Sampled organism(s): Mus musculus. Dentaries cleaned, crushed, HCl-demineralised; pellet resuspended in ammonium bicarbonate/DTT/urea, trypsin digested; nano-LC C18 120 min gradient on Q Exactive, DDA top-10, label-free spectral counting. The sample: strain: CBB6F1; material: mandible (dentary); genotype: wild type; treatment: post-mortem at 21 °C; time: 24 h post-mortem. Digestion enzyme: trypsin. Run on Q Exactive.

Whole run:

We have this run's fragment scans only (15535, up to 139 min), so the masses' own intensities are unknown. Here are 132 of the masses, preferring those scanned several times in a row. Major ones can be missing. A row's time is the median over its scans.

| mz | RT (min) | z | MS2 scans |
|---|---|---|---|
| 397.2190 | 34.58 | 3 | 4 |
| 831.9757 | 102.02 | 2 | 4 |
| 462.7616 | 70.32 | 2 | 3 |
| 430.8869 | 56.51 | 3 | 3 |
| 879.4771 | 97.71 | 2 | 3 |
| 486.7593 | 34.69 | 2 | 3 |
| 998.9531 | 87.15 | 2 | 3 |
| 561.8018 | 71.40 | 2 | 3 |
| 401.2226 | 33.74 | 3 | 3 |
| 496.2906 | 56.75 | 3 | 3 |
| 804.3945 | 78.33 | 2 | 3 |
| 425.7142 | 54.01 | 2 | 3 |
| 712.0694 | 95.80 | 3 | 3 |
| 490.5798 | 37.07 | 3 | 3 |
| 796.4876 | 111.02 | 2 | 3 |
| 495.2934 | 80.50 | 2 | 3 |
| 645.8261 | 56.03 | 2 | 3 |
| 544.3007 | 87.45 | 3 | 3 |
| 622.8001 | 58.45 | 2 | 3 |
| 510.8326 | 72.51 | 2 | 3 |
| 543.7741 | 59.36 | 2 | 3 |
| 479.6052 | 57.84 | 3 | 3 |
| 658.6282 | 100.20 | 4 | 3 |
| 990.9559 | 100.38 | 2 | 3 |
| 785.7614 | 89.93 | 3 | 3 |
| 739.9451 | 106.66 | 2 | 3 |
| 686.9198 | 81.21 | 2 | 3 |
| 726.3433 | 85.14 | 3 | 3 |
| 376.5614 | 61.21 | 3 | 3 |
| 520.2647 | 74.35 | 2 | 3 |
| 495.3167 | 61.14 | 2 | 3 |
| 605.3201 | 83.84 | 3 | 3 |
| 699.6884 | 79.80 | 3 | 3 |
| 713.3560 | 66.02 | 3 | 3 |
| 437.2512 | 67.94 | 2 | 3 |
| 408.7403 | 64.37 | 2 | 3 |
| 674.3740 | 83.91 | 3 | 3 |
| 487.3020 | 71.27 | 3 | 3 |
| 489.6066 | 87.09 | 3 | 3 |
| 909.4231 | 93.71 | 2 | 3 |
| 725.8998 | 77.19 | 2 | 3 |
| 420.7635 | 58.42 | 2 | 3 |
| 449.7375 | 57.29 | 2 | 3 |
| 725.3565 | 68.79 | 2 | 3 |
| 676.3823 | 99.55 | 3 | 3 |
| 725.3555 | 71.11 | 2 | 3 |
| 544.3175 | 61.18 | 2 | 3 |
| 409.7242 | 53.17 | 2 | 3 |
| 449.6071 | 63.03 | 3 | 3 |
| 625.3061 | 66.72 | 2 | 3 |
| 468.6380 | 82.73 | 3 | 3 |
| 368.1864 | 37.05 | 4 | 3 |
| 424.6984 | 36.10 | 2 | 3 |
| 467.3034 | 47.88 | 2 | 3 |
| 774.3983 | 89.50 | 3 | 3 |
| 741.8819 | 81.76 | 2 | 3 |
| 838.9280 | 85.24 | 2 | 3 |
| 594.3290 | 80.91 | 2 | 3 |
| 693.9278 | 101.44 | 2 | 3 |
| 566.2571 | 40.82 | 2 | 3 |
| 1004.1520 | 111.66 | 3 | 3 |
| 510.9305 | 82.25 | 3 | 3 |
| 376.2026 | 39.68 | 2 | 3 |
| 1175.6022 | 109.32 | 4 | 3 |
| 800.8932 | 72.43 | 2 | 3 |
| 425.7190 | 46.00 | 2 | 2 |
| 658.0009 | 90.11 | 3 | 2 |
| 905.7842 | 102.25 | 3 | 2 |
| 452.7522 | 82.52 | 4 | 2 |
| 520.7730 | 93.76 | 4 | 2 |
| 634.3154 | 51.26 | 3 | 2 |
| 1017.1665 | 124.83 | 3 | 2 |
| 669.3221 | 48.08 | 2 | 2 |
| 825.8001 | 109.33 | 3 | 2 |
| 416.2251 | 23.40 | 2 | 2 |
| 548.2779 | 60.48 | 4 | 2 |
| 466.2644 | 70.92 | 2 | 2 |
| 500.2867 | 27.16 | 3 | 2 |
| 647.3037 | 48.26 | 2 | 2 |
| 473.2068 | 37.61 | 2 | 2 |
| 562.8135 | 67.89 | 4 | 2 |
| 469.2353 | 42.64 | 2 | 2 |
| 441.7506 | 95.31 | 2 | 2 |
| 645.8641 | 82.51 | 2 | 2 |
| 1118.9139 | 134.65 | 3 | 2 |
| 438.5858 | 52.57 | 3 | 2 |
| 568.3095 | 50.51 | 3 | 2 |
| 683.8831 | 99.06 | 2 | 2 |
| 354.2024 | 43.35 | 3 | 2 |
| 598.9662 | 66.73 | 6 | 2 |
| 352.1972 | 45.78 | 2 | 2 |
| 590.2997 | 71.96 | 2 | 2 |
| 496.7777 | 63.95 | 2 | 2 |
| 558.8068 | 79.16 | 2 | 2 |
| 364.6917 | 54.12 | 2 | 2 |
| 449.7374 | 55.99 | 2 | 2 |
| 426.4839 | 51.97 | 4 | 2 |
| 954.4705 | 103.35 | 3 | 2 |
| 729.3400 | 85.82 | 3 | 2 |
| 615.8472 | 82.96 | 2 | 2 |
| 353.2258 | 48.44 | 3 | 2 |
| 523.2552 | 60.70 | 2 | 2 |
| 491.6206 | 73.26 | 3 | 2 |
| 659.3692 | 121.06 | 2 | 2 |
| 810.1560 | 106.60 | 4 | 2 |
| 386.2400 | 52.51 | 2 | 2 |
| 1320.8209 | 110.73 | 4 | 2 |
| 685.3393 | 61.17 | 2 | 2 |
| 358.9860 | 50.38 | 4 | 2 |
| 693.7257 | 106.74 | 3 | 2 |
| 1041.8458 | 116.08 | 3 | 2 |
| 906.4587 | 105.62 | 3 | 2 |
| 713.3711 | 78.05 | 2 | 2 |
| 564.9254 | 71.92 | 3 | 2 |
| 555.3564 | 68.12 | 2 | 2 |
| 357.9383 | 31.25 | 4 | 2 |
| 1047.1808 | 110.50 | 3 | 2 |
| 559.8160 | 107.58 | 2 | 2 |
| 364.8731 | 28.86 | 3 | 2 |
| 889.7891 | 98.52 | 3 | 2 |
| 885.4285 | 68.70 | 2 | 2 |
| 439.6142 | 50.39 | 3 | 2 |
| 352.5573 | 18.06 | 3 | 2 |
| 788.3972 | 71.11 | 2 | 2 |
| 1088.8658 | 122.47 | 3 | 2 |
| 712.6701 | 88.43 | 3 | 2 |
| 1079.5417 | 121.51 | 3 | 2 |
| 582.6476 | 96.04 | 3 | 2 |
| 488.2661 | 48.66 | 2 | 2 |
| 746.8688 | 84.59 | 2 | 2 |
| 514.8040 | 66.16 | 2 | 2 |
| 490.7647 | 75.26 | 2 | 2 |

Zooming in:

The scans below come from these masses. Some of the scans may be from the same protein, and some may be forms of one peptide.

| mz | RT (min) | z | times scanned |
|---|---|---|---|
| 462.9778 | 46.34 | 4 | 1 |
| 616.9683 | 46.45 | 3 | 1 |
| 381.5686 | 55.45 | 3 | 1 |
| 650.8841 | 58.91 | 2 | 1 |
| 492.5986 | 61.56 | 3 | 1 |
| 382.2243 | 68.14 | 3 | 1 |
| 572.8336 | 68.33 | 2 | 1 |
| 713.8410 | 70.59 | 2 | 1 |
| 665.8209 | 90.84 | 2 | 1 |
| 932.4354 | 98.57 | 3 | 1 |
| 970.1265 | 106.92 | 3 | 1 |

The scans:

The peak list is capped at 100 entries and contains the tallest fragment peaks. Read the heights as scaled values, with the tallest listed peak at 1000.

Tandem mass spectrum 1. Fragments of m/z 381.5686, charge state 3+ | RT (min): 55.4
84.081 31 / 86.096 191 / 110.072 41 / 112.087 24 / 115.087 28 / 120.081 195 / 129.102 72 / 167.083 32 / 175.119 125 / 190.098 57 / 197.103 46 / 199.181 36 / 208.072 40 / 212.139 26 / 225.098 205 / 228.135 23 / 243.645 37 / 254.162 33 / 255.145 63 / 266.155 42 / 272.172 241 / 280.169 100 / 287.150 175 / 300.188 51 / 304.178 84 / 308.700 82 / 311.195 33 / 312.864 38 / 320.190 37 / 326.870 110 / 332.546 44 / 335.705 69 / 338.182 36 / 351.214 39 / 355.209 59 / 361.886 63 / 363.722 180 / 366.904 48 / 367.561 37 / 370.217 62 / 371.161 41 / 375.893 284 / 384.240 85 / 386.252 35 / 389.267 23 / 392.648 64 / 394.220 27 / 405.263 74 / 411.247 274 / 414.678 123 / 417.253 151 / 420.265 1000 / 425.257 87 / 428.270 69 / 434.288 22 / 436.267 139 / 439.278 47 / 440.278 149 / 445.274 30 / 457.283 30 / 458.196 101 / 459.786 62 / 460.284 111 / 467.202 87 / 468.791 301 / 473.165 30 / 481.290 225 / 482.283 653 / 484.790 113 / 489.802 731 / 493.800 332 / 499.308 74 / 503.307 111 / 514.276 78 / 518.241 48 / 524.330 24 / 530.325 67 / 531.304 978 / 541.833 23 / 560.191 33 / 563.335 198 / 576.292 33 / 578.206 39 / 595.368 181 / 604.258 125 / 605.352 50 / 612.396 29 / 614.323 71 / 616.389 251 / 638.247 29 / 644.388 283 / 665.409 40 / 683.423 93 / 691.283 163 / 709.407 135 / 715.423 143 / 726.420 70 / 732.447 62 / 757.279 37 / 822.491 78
Peptide candidates:
  FRLNLARPR - 0.99
Protein: Cartilage intermediate layer protein 2 (Cilp2, D3Z7H8)
Fragment matches: 420.265: y7^2; 531.304: b4; 489.802: y8-17^2; 482.283: y4-17; 375.893: prec-17^3; 644.388: b5; 411.247: y3-17; 616.389: a5; 272.172: y2; 120.081: imm. F; 86.096: imm. L/I; 595.368: y5-17; 363.722: y6^2; 287.150: b2-17; 715.423: b6; 436.267: b7^2; 709.407: y6-17; 175.119: y1; 484.790: b8^2; 503.307: a4; 304.178: b2; 514.276: b4-17; 822.491: y7-17; 499.308: y4; 428.270: y3; 255.145: y2-17; 355.209: y6-17^2; 332.546: y8^3; 266.155: b4^2; 254.162: y2-18; 612.396: y5; 112.087: imm. R-17; 389.267: a3; 228.135: internal-LN

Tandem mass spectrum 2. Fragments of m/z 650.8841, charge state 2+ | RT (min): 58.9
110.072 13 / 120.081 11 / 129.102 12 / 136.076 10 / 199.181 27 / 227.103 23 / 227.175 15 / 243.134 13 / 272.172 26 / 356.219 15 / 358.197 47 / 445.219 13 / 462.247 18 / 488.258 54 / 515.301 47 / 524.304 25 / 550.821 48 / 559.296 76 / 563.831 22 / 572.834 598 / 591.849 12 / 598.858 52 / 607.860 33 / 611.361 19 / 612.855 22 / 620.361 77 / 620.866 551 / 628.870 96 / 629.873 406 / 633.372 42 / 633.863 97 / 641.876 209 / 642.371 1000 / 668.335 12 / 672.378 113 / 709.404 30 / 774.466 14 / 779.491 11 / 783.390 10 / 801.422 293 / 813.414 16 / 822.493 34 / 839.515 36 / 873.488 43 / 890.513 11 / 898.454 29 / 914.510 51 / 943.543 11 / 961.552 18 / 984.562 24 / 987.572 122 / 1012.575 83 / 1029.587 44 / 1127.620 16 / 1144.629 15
Compared with scan 1, the neutral mass is about 158.07 Da heavier. Shared peaks include scan 1's y2. Moved by the same mass, divided by the ion's charge: that scan's b2 to 462.247 (b4 here), b6 to 873.488 (b8 here), b7^2 to 515.301 (b9^2 here), b8^2 to 563.831 (b10^2 here).
Peptide candidates:
  TGFRLNLARPR - 0.90
Protein: Cartilage intermediate layer protein 2 (Cilp2, D3Z7H8)
Fragment matches: 642.371: prec-17^2; 641.876: prec-18^2; 1012.575: b9-17; 515.301: b9^2; 1029.587: b9; 873.488: b8; 839.515: y7; 822.493: y7-17; 709.404: y6-17; 272.172: y2; 563.831: b10^2; 462.247: b4; 445.219: b4-17; 591.849: y10-17^2; 120.081: imm. F

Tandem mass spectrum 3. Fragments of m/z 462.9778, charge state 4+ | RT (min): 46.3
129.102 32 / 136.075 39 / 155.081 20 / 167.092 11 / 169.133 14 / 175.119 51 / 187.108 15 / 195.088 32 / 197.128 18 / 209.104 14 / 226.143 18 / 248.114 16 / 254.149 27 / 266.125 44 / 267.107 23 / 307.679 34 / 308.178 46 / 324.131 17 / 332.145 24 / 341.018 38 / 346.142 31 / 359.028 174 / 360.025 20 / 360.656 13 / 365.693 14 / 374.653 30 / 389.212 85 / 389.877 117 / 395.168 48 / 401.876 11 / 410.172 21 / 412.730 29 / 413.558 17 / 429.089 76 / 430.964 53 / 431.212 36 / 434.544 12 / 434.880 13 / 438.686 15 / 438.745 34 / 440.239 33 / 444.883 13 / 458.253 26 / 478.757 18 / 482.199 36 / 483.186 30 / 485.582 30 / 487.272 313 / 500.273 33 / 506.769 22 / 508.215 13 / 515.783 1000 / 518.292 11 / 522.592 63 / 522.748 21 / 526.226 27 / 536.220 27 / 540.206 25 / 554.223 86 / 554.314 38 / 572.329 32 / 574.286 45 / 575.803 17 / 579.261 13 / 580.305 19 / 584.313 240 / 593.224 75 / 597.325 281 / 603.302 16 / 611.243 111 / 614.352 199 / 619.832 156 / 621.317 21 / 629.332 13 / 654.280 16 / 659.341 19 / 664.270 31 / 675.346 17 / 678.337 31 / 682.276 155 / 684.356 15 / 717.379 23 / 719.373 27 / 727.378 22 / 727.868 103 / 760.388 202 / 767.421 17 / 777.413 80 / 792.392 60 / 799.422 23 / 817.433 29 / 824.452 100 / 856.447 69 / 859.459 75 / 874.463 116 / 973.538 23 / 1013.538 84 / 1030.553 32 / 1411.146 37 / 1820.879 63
Peptide candidates:
  AGHESEAHGPVYPWRR - 0.99
Protein: Cartilage intermediate layer protein 2 (Cilp2, D3Z7H8)
Fragment matches: 515.783: y8^2; 487.272: y7^2; 597.325: y4-17; 584.313: y9^2; 760.388: y5-17; 614.352: y4; 619.832: y10^2; 682.276: b7; 389.877: y9^3; 611.243: b6; 727.868: y12^2; 389.212: y5^2; 1013.538: y8-17; 777.413: y5; 859.459: y6-17; 792.392: y13^2; 430.964: y14^4; 175.119: y1; 395.168: b4; 574.286: y14^3; 266.125: b3; 136.075: imm. Y; 431.212: y14^4 M+1; 482.199: b5; 307.679: y4^2; 438.745: y6^2; 500.273: y3-17; 440.239: internal-PWR; 195.088: internal-GH; 1030.553: y8; 664.270: b7-18; 483.186: internal-HESE; 485.582: y12^3; 254.149: internal-GPV; 799.422: internal-PVYPWR; 973.538: y7; 267.107: internal-HE; 410.172: b8^2; 155.081: internal-GP; 197.128: internal-PV; 478.757: y7-17^2; 324.131: internal-GHE; 575.803: y9-17^2; 413.558: y10^3; 675.346: y11-18^2; 603.302: internal-YPWR; 654.280: a7; 248.114: b3-18; 684.356: y11^2; 438.686: b9^2; 169.133: internal-PV-28; 209.104: internal-AH; 167.092: internal-GH-28

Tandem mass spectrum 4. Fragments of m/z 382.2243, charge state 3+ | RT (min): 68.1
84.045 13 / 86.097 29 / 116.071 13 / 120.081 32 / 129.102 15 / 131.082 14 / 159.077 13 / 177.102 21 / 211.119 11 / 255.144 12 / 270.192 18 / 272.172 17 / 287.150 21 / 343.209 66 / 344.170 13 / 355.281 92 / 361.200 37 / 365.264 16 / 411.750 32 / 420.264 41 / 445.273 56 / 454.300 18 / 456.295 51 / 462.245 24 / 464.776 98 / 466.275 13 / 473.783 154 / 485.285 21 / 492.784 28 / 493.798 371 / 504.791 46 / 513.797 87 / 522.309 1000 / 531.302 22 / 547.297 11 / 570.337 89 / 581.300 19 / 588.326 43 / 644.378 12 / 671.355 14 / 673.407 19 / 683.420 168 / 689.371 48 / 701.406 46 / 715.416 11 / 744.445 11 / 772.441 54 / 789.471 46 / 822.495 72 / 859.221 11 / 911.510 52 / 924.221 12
Relative to scan 2, the neutral mass is about 156.10 Da lighter. The peaks in common include scan 2's b4. Shifted by that mass: that scan's y2 to 116.071 (y1 here), y7 to 683.420 (y6 here).
Peptide candidates:
  TGFRLNLARP - 0.99
Protein: Cartilage intermediate layer protein 2 (Cilp2, D3Z7H8)
Fragment matches: 522.309: y9^2; 493.798: y8^2; 683.420: y6; 570.337: y5; 513.797: y9-17^2; 822.495: y7-17; 343.209: y3; 456.295: y4; 689.371: b6; 420.264: y7^2; 361.200: internal-GFR; 411.750: y7-17^2; 120.081: imm. F; 86.097: imm. L/I; 462.245: b4; 531.302: internal-FRLN; 485.285: y8-17^2; 270.192: internal-RL; 272.172: y2; 131.082: a2; 116.071: y1; 159.077: b2; 255.144: y2-17

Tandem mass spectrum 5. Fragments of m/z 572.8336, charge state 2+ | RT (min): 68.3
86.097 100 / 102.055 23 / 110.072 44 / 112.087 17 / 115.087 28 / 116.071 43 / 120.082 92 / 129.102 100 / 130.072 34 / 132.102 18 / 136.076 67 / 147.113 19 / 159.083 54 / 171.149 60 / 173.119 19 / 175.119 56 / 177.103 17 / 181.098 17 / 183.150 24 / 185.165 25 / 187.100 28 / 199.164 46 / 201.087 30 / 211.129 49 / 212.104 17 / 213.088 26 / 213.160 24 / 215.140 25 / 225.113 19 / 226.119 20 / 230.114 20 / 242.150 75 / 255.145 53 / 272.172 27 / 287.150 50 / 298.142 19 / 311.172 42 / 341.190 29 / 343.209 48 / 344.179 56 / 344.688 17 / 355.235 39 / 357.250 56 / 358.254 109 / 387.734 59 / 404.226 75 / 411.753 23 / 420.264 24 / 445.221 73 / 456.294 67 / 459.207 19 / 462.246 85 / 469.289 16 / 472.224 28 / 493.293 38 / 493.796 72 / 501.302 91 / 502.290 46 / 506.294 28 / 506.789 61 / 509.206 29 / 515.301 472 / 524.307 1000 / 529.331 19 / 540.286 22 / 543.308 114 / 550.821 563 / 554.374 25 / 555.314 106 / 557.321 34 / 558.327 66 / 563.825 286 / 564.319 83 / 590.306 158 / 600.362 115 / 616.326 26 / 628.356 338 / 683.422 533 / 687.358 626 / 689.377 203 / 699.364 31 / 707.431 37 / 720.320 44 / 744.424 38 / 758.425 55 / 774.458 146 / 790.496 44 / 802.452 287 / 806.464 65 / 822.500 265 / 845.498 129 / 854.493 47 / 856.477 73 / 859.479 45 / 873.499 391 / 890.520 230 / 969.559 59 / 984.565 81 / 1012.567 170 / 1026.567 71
Same neutral mass as scan 4, in a different charge state and at about the same time. The peaks in common include that scan's b6, y1, y2, y3, y4, y6, y7^2 and y8^2.
Peptide candidates:
  TGFRLNLARP - 0.99
Protein: Cartilage intermediate layer protein 2 (Cilp2, D3Z7H8)
Fragment matches: 683.422: y6; 515.301: b9^2; 873.499: b8; 802.452: b7; 563.825: prec-18^2; 822.500: y7-17; 689.377: b6; 1012.567: b9-17; 774.458: a7; 845.498: a8; 86.097: imm. L/I; 120.082: imm. F; 462.246: b4; 564.319: prec-17^2; 445.221: b4-17; 856.477: b8-17; 493.796: y8^2; 456.294: y4; 506.789: b9-17^2; 969.559: y8-17; 255.145: y2-17; 343.209: y3; 116.071: y1; 557.321: b5-18; 506.294: b9-18^2; 272.172: y2; 420.264: y7^2; 411.753: y7-17^2; 112.087: imm. R-17

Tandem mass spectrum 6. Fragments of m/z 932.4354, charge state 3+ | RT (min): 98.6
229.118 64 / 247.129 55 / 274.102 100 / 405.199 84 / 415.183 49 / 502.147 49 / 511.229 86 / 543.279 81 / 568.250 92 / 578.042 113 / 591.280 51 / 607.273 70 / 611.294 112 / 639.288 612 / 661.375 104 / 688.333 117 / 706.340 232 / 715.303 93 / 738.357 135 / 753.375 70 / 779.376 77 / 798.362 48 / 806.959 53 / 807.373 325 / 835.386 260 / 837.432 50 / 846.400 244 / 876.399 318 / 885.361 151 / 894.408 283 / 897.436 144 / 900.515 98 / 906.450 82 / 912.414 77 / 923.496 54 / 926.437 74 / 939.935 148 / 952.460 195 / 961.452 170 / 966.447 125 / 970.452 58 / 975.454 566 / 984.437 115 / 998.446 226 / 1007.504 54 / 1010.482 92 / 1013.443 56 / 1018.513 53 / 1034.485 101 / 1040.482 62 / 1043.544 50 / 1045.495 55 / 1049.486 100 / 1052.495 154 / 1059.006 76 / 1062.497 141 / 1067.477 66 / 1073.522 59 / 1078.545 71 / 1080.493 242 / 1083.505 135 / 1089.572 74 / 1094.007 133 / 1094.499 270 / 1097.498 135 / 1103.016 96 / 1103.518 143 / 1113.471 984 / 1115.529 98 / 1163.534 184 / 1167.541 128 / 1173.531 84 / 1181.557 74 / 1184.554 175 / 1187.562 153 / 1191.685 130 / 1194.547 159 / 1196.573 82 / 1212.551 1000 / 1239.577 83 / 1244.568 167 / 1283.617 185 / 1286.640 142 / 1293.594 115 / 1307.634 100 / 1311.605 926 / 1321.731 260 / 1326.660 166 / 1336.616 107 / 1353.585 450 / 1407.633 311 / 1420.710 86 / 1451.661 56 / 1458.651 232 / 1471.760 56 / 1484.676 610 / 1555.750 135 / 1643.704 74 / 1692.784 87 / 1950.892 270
Peptide candidates:
  VEADKYEYDVVPFHEGAPASWTGDL - 0.99
Protein: Cartilage intermediate layer protein 2 (Cilp2, D3Z7H8)
Fragment matches: 1212.551: b10; 1113.471: b9; 1311.605: b11; 639.288: internal-PFHEGA; 1484.676: y14; 975.454: b17^2; 1094.499: b20-17^2; 835.386: b7; 846.400: y8; 706.340: b6; 998.446: b8; 1283.617: a11; 1184.554: a10; 1194.547: b10-18; 939.935: b16^2; 1103.518: y11; 1555.750: b13; 1094.007: b20-18^2; 966.447: b17-18^2; 688.333: b6-18; 1293.594: b11-18; 274.102: internal-TGD; 1103.016: b20^2; 568.250: internal-PFHEG; 1692.784: b14; 511.229: internal-PFHE; 405.199: y4; 1239.577: y22-18^2; 543.279: b5; 926.437: prec-18^3; 229.118: b2; 970.452: a8; 1045.495: y19^2; 247.129: y2; 591.280: y5; 415.183: b4

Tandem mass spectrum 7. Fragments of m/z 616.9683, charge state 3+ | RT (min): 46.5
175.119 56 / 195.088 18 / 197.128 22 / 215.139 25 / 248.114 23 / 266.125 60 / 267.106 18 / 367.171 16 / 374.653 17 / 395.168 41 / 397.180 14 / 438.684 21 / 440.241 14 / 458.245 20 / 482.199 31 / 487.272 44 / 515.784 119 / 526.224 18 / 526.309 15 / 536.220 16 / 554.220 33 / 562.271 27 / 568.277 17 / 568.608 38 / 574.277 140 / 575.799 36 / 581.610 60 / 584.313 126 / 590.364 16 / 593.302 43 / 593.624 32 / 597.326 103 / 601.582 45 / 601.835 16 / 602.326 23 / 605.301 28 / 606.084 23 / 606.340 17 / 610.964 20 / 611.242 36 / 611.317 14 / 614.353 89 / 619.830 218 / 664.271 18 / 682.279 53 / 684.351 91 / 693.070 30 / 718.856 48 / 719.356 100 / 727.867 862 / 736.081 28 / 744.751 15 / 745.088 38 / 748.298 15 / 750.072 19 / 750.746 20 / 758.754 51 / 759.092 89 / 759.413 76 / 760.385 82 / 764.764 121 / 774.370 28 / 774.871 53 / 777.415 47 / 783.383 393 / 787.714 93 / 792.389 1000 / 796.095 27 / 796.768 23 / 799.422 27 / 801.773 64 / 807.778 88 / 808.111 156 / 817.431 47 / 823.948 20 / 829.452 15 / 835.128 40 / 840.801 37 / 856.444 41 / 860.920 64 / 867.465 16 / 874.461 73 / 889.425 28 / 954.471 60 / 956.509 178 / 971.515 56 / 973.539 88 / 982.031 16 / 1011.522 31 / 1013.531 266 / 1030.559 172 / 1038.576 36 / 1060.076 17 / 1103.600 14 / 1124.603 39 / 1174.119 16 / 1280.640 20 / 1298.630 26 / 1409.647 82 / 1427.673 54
Same neutral mass as scan 3, in a different charge state and at about the same time. Shared peaks include scan 3's y7^2, y8, y8^2, y9^2, y10^2, y11^2, y12^2 and y13^2.
Peptide candidates:
  AGHESEAHGPVYPWRR - 0.99
Protein: Cartilage intermediate layer protein 2 (Cilp2, D3Z7H8)
Fragment matches: 792.389: y13^2; 727.867: y12^2; 783.383: y13-18^2; 1013.531: y8-17; 619.830: y10^2; 956.509: y7-17; 1030.559: y8; 584.313: y9^2; 515.784: y8^2; 597.326: y4-17; 719.356: y12-17^2; 684.351: y11^2; 614.353: y4; 973.539: y7; 760.385: y5-17; 860.920: y14^2; 266.125: b3; 175.119: y1; 682.279: b7; 718.856: y12-18^2; 777.415: y5; 487.272: y7^2; 395.168: b4; 575.799: y9-17^2; 611.242: b6; 482.199: b5; 889.425: y15^2; 799.422: internal-PVYPWR; 248.114: b3-18; 197.128: internal-PV; 438.684: b9^2; 610.964: prec-18^3; 664.271: b7-18; 195.088: internal-GH; 367.171: a4; 611.317: y10-17^2; 440.241: internal-PWR

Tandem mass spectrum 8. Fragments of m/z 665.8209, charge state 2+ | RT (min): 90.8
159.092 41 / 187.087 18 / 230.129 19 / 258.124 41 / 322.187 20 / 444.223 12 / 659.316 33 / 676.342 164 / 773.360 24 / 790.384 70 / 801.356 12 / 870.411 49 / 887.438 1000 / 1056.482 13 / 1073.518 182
Peptide candidates:
  AWWPNPQEFR - 0.99
Protein: Cartilage intermediate layer protein 2 (Cilp2, D3Z7H8)
Fragment matches: 887.438: y7; 1073.518: y8; 676.342: y5; 790.384: y6; 870.411: y7-17; 159.092: imm. W; 258.124: b2; 659.316: y5-17; 773.360: y6-17; 322.187: y2; 230.129: a2; 1056.482: y8-17; 444.223: y7^2

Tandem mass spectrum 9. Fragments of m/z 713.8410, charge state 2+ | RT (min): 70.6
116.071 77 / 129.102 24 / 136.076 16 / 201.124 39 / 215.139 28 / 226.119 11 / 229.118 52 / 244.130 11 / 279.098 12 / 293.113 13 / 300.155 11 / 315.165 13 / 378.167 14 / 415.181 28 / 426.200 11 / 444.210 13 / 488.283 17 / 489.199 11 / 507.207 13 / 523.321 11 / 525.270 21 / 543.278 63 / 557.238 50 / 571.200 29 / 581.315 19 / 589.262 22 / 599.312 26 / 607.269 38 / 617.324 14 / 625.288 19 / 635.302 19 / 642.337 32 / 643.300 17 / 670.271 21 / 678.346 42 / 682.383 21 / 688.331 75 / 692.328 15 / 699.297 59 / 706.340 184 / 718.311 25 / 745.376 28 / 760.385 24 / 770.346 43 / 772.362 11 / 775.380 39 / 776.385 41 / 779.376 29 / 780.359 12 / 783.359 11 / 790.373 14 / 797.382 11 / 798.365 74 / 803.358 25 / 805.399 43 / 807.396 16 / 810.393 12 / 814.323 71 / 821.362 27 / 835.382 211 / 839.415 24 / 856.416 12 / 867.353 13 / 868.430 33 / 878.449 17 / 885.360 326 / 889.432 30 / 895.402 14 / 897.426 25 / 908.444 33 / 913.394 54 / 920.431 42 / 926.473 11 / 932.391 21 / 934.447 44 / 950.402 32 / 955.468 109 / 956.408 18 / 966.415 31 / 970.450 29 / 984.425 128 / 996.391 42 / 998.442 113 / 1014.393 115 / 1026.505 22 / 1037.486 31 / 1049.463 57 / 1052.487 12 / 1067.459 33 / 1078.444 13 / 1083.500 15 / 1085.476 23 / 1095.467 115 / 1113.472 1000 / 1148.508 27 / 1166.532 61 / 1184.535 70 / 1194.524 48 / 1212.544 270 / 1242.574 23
Compared with scan 6, this peptide measures about 1368.62 Da lighter. The peaks in common include that scan's b2, b4, b5, b6, b7, b8, b9 and b10.
Peptide candidates:
  VEADKYEYDVVP - 0.99
Protein: Cartilage intermediate layer protein 2 (Cilp2, D3Z7H8)
Fragment matches: 1113.472: b9; 1212.544: b10; 835.382: b7; 706.340: b6; 1095.467: b9-18; 998.442: b8; 116.071: y1; 688.331: b6-18; 543.278: b5; 229.118: b2; 557.238: b9^2; 1194.524: b10-18; 678.346: a6; 201.124: a2; 970.450: a8; 571.200: internal-YEYD; 415.181: b4; 215.139: y2; 1085.476: a9; 525.270: b5-18; 136.076: imm. Y; 378.167: internal-YDV; 444.210: internal-EADK; 507.207: internal-EYDV; 315.165: internal-ADK; 293.113: internal-YE; 279.098: internal-YD; 244.130: internal-DK; 300.155: b3

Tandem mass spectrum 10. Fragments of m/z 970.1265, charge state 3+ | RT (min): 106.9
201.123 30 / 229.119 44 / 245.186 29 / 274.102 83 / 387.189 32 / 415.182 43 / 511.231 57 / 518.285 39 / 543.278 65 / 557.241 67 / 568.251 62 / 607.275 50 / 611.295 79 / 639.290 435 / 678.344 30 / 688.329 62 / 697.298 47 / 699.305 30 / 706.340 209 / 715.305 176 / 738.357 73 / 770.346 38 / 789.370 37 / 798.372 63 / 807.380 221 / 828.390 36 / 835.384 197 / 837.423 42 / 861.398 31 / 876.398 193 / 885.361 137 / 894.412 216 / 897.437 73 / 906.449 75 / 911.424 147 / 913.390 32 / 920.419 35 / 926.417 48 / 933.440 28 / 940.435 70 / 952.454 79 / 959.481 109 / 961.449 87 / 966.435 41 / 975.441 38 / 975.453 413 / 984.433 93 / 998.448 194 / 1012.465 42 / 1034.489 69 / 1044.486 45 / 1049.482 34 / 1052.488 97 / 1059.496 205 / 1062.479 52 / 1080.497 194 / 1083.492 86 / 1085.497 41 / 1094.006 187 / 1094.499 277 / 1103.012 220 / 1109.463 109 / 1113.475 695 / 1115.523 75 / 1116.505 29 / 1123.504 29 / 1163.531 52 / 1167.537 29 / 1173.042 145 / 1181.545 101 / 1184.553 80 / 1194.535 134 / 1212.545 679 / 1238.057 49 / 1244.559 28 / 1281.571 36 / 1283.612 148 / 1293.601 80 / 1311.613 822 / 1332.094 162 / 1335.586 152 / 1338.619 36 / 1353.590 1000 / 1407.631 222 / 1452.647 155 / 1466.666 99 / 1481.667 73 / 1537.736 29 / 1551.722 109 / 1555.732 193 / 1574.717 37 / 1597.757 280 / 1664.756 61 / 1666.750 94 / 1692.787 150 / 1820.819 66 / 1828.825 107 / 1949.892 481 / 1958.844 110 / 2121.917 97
Relative to scan 6, the neutral mass is about 113.07 Da heavier. The peaks in common include that scan's b8, b9, b10, b11, b13, b14, b17^2 and b20^2. Moved by the same mass: that scan's y4 to 518.285 (y5 here), y8 to 959.481 (y9 here), y14 to 1597.757 (y15 here).
Peptide candidates:
  VEADKYEYDVVPFHEGAPASWTGDLL - 0.99
Protein: Cartilage intermediate layer protein 2 (Cilp2, D3Z7H8)
Fragment matches: 1311.613: b11; 1113.475: b9; 1212.545: b10; 1949.892: b17; 639.290: internal-PFHEGA; 975.453: b17^2; 1597.757: y15; 1094.499: b20-17^2; 1103.012: b20^2; 706.340: b6; 1059.496: b19^2; 835.384: b7; 998.448: b8; 1555.732: b13; 1094.006: b20-18^2; 1692.787: b14; 1283.612: a11; 911.424: b15^2; 1194.535: b10-18; 959.481: y9; 274.102: internal-TGD; 1184.553: a10; 1293.601: b11-18; 557.241: b9^2; 543.278: b5; 688.329: b6-18; 568.251: internal-PFHEG; 511.231: internal-PFHE; 1238.057: b22-17^2; 229.119: b2; 415.182: b4; 518.285: y5; 387.189: a4; 201.123: a2; 678.344: a6; 245.186: y2; 1537.736: b13-18

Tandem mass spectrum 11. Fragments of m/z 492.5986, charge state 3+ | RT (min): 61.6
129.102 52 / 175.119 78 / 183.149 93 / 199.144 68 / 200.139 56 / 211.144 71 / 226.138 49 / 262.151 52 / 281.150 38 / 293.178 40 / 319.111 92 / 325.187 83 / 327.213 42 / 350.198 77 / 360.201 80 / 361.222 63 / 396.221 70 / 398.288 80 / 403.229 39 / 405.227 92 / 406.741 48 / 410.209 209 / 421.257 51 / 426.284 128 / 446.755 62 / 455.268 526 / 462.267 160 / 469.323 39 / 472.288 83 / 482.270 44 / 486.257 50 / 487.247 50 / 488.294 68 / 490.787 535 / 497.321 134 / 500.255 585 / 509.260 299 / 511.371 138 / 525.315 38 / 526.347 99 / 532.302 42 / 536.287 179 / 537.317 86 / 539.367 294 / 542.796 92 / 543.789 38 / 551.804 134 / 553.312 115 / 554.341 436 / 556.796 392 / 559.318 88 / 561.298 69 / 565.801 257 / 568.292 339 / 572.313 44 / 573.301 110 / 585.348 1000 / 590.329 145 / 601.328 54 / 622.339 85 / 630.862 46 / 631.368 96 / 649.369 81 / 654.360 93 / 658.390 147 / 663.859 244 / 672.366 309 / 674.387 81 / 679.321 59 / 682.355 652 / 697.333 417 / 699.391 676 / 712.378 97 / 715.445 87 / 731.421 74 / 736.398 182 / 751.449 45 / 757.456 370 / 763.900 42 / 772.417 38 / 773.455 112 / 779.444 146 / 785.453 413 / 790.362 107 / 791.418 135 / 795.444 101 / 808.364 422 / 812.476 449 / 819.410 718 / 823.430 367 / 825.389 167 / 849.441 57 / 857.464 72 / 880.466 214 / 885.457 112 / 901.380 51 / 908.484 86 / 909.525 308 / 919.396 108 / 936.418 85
Peptide candidates:
  VRLQGPQEYMVR - 0.99
Protein: Cartilage intermediate layer protein 2 (Cilp2, D3Z7H8)
Fragment matches: 554.341: b5; 808.364: y6-17; 697.333: y5; 568.292: y4; 536.287: b9^2; 825.389: y6; 779.444: b7; 497.321: b4; 526.347: a5; 405.227: y3; 537.317: b5-17; 908.484: b8; 175.119: y1; 679.321: y5-18; 469.323: a4

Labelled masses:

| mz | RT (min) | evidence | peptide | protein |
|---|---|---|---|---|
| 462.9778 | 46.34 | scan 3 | AGHESEAHGPVYPWRR | Cilp2 |
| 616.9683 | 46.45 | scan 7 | AGHESEAHGPVYPWRR | Cilp2 |
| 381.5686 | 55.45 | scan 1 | FRLNLARPR | Cilp2 |
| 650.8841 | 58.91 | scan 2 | TGFRLNLARPR | Cilp2 |
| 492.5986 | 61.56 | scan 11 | VRLQGPQEYMVR | Cilp2 |
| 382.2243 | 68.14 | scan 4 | TGFRLNLARP | Cilp2 |
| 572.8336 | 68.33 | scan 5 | TGFRLNLARP | Cilp2 |
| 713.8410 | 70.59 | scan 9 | VEADKYEYDVVP | Cilp2 |
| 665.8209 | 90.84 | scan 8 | AWWPNPQEFR | Cilp2 |
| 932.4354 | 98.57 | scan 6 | VEADKYEYDVVPFHEGAPASWTGDL | Cilp2 |
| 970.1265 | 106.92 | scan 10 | VEADKYEYDVVPFHEGAPASWTGDLL | Cilp2 |

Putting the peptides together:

- Scans 1, 2, 3, 4, 5, 6, 7, 8, 9, 10 and 11: 9 peptides of Cartilage intermediate layer protein 2 (Cilp2, D3Z7H8). These scans cover residues 863-889, 908-943 and 949-960 of its 1162 residues.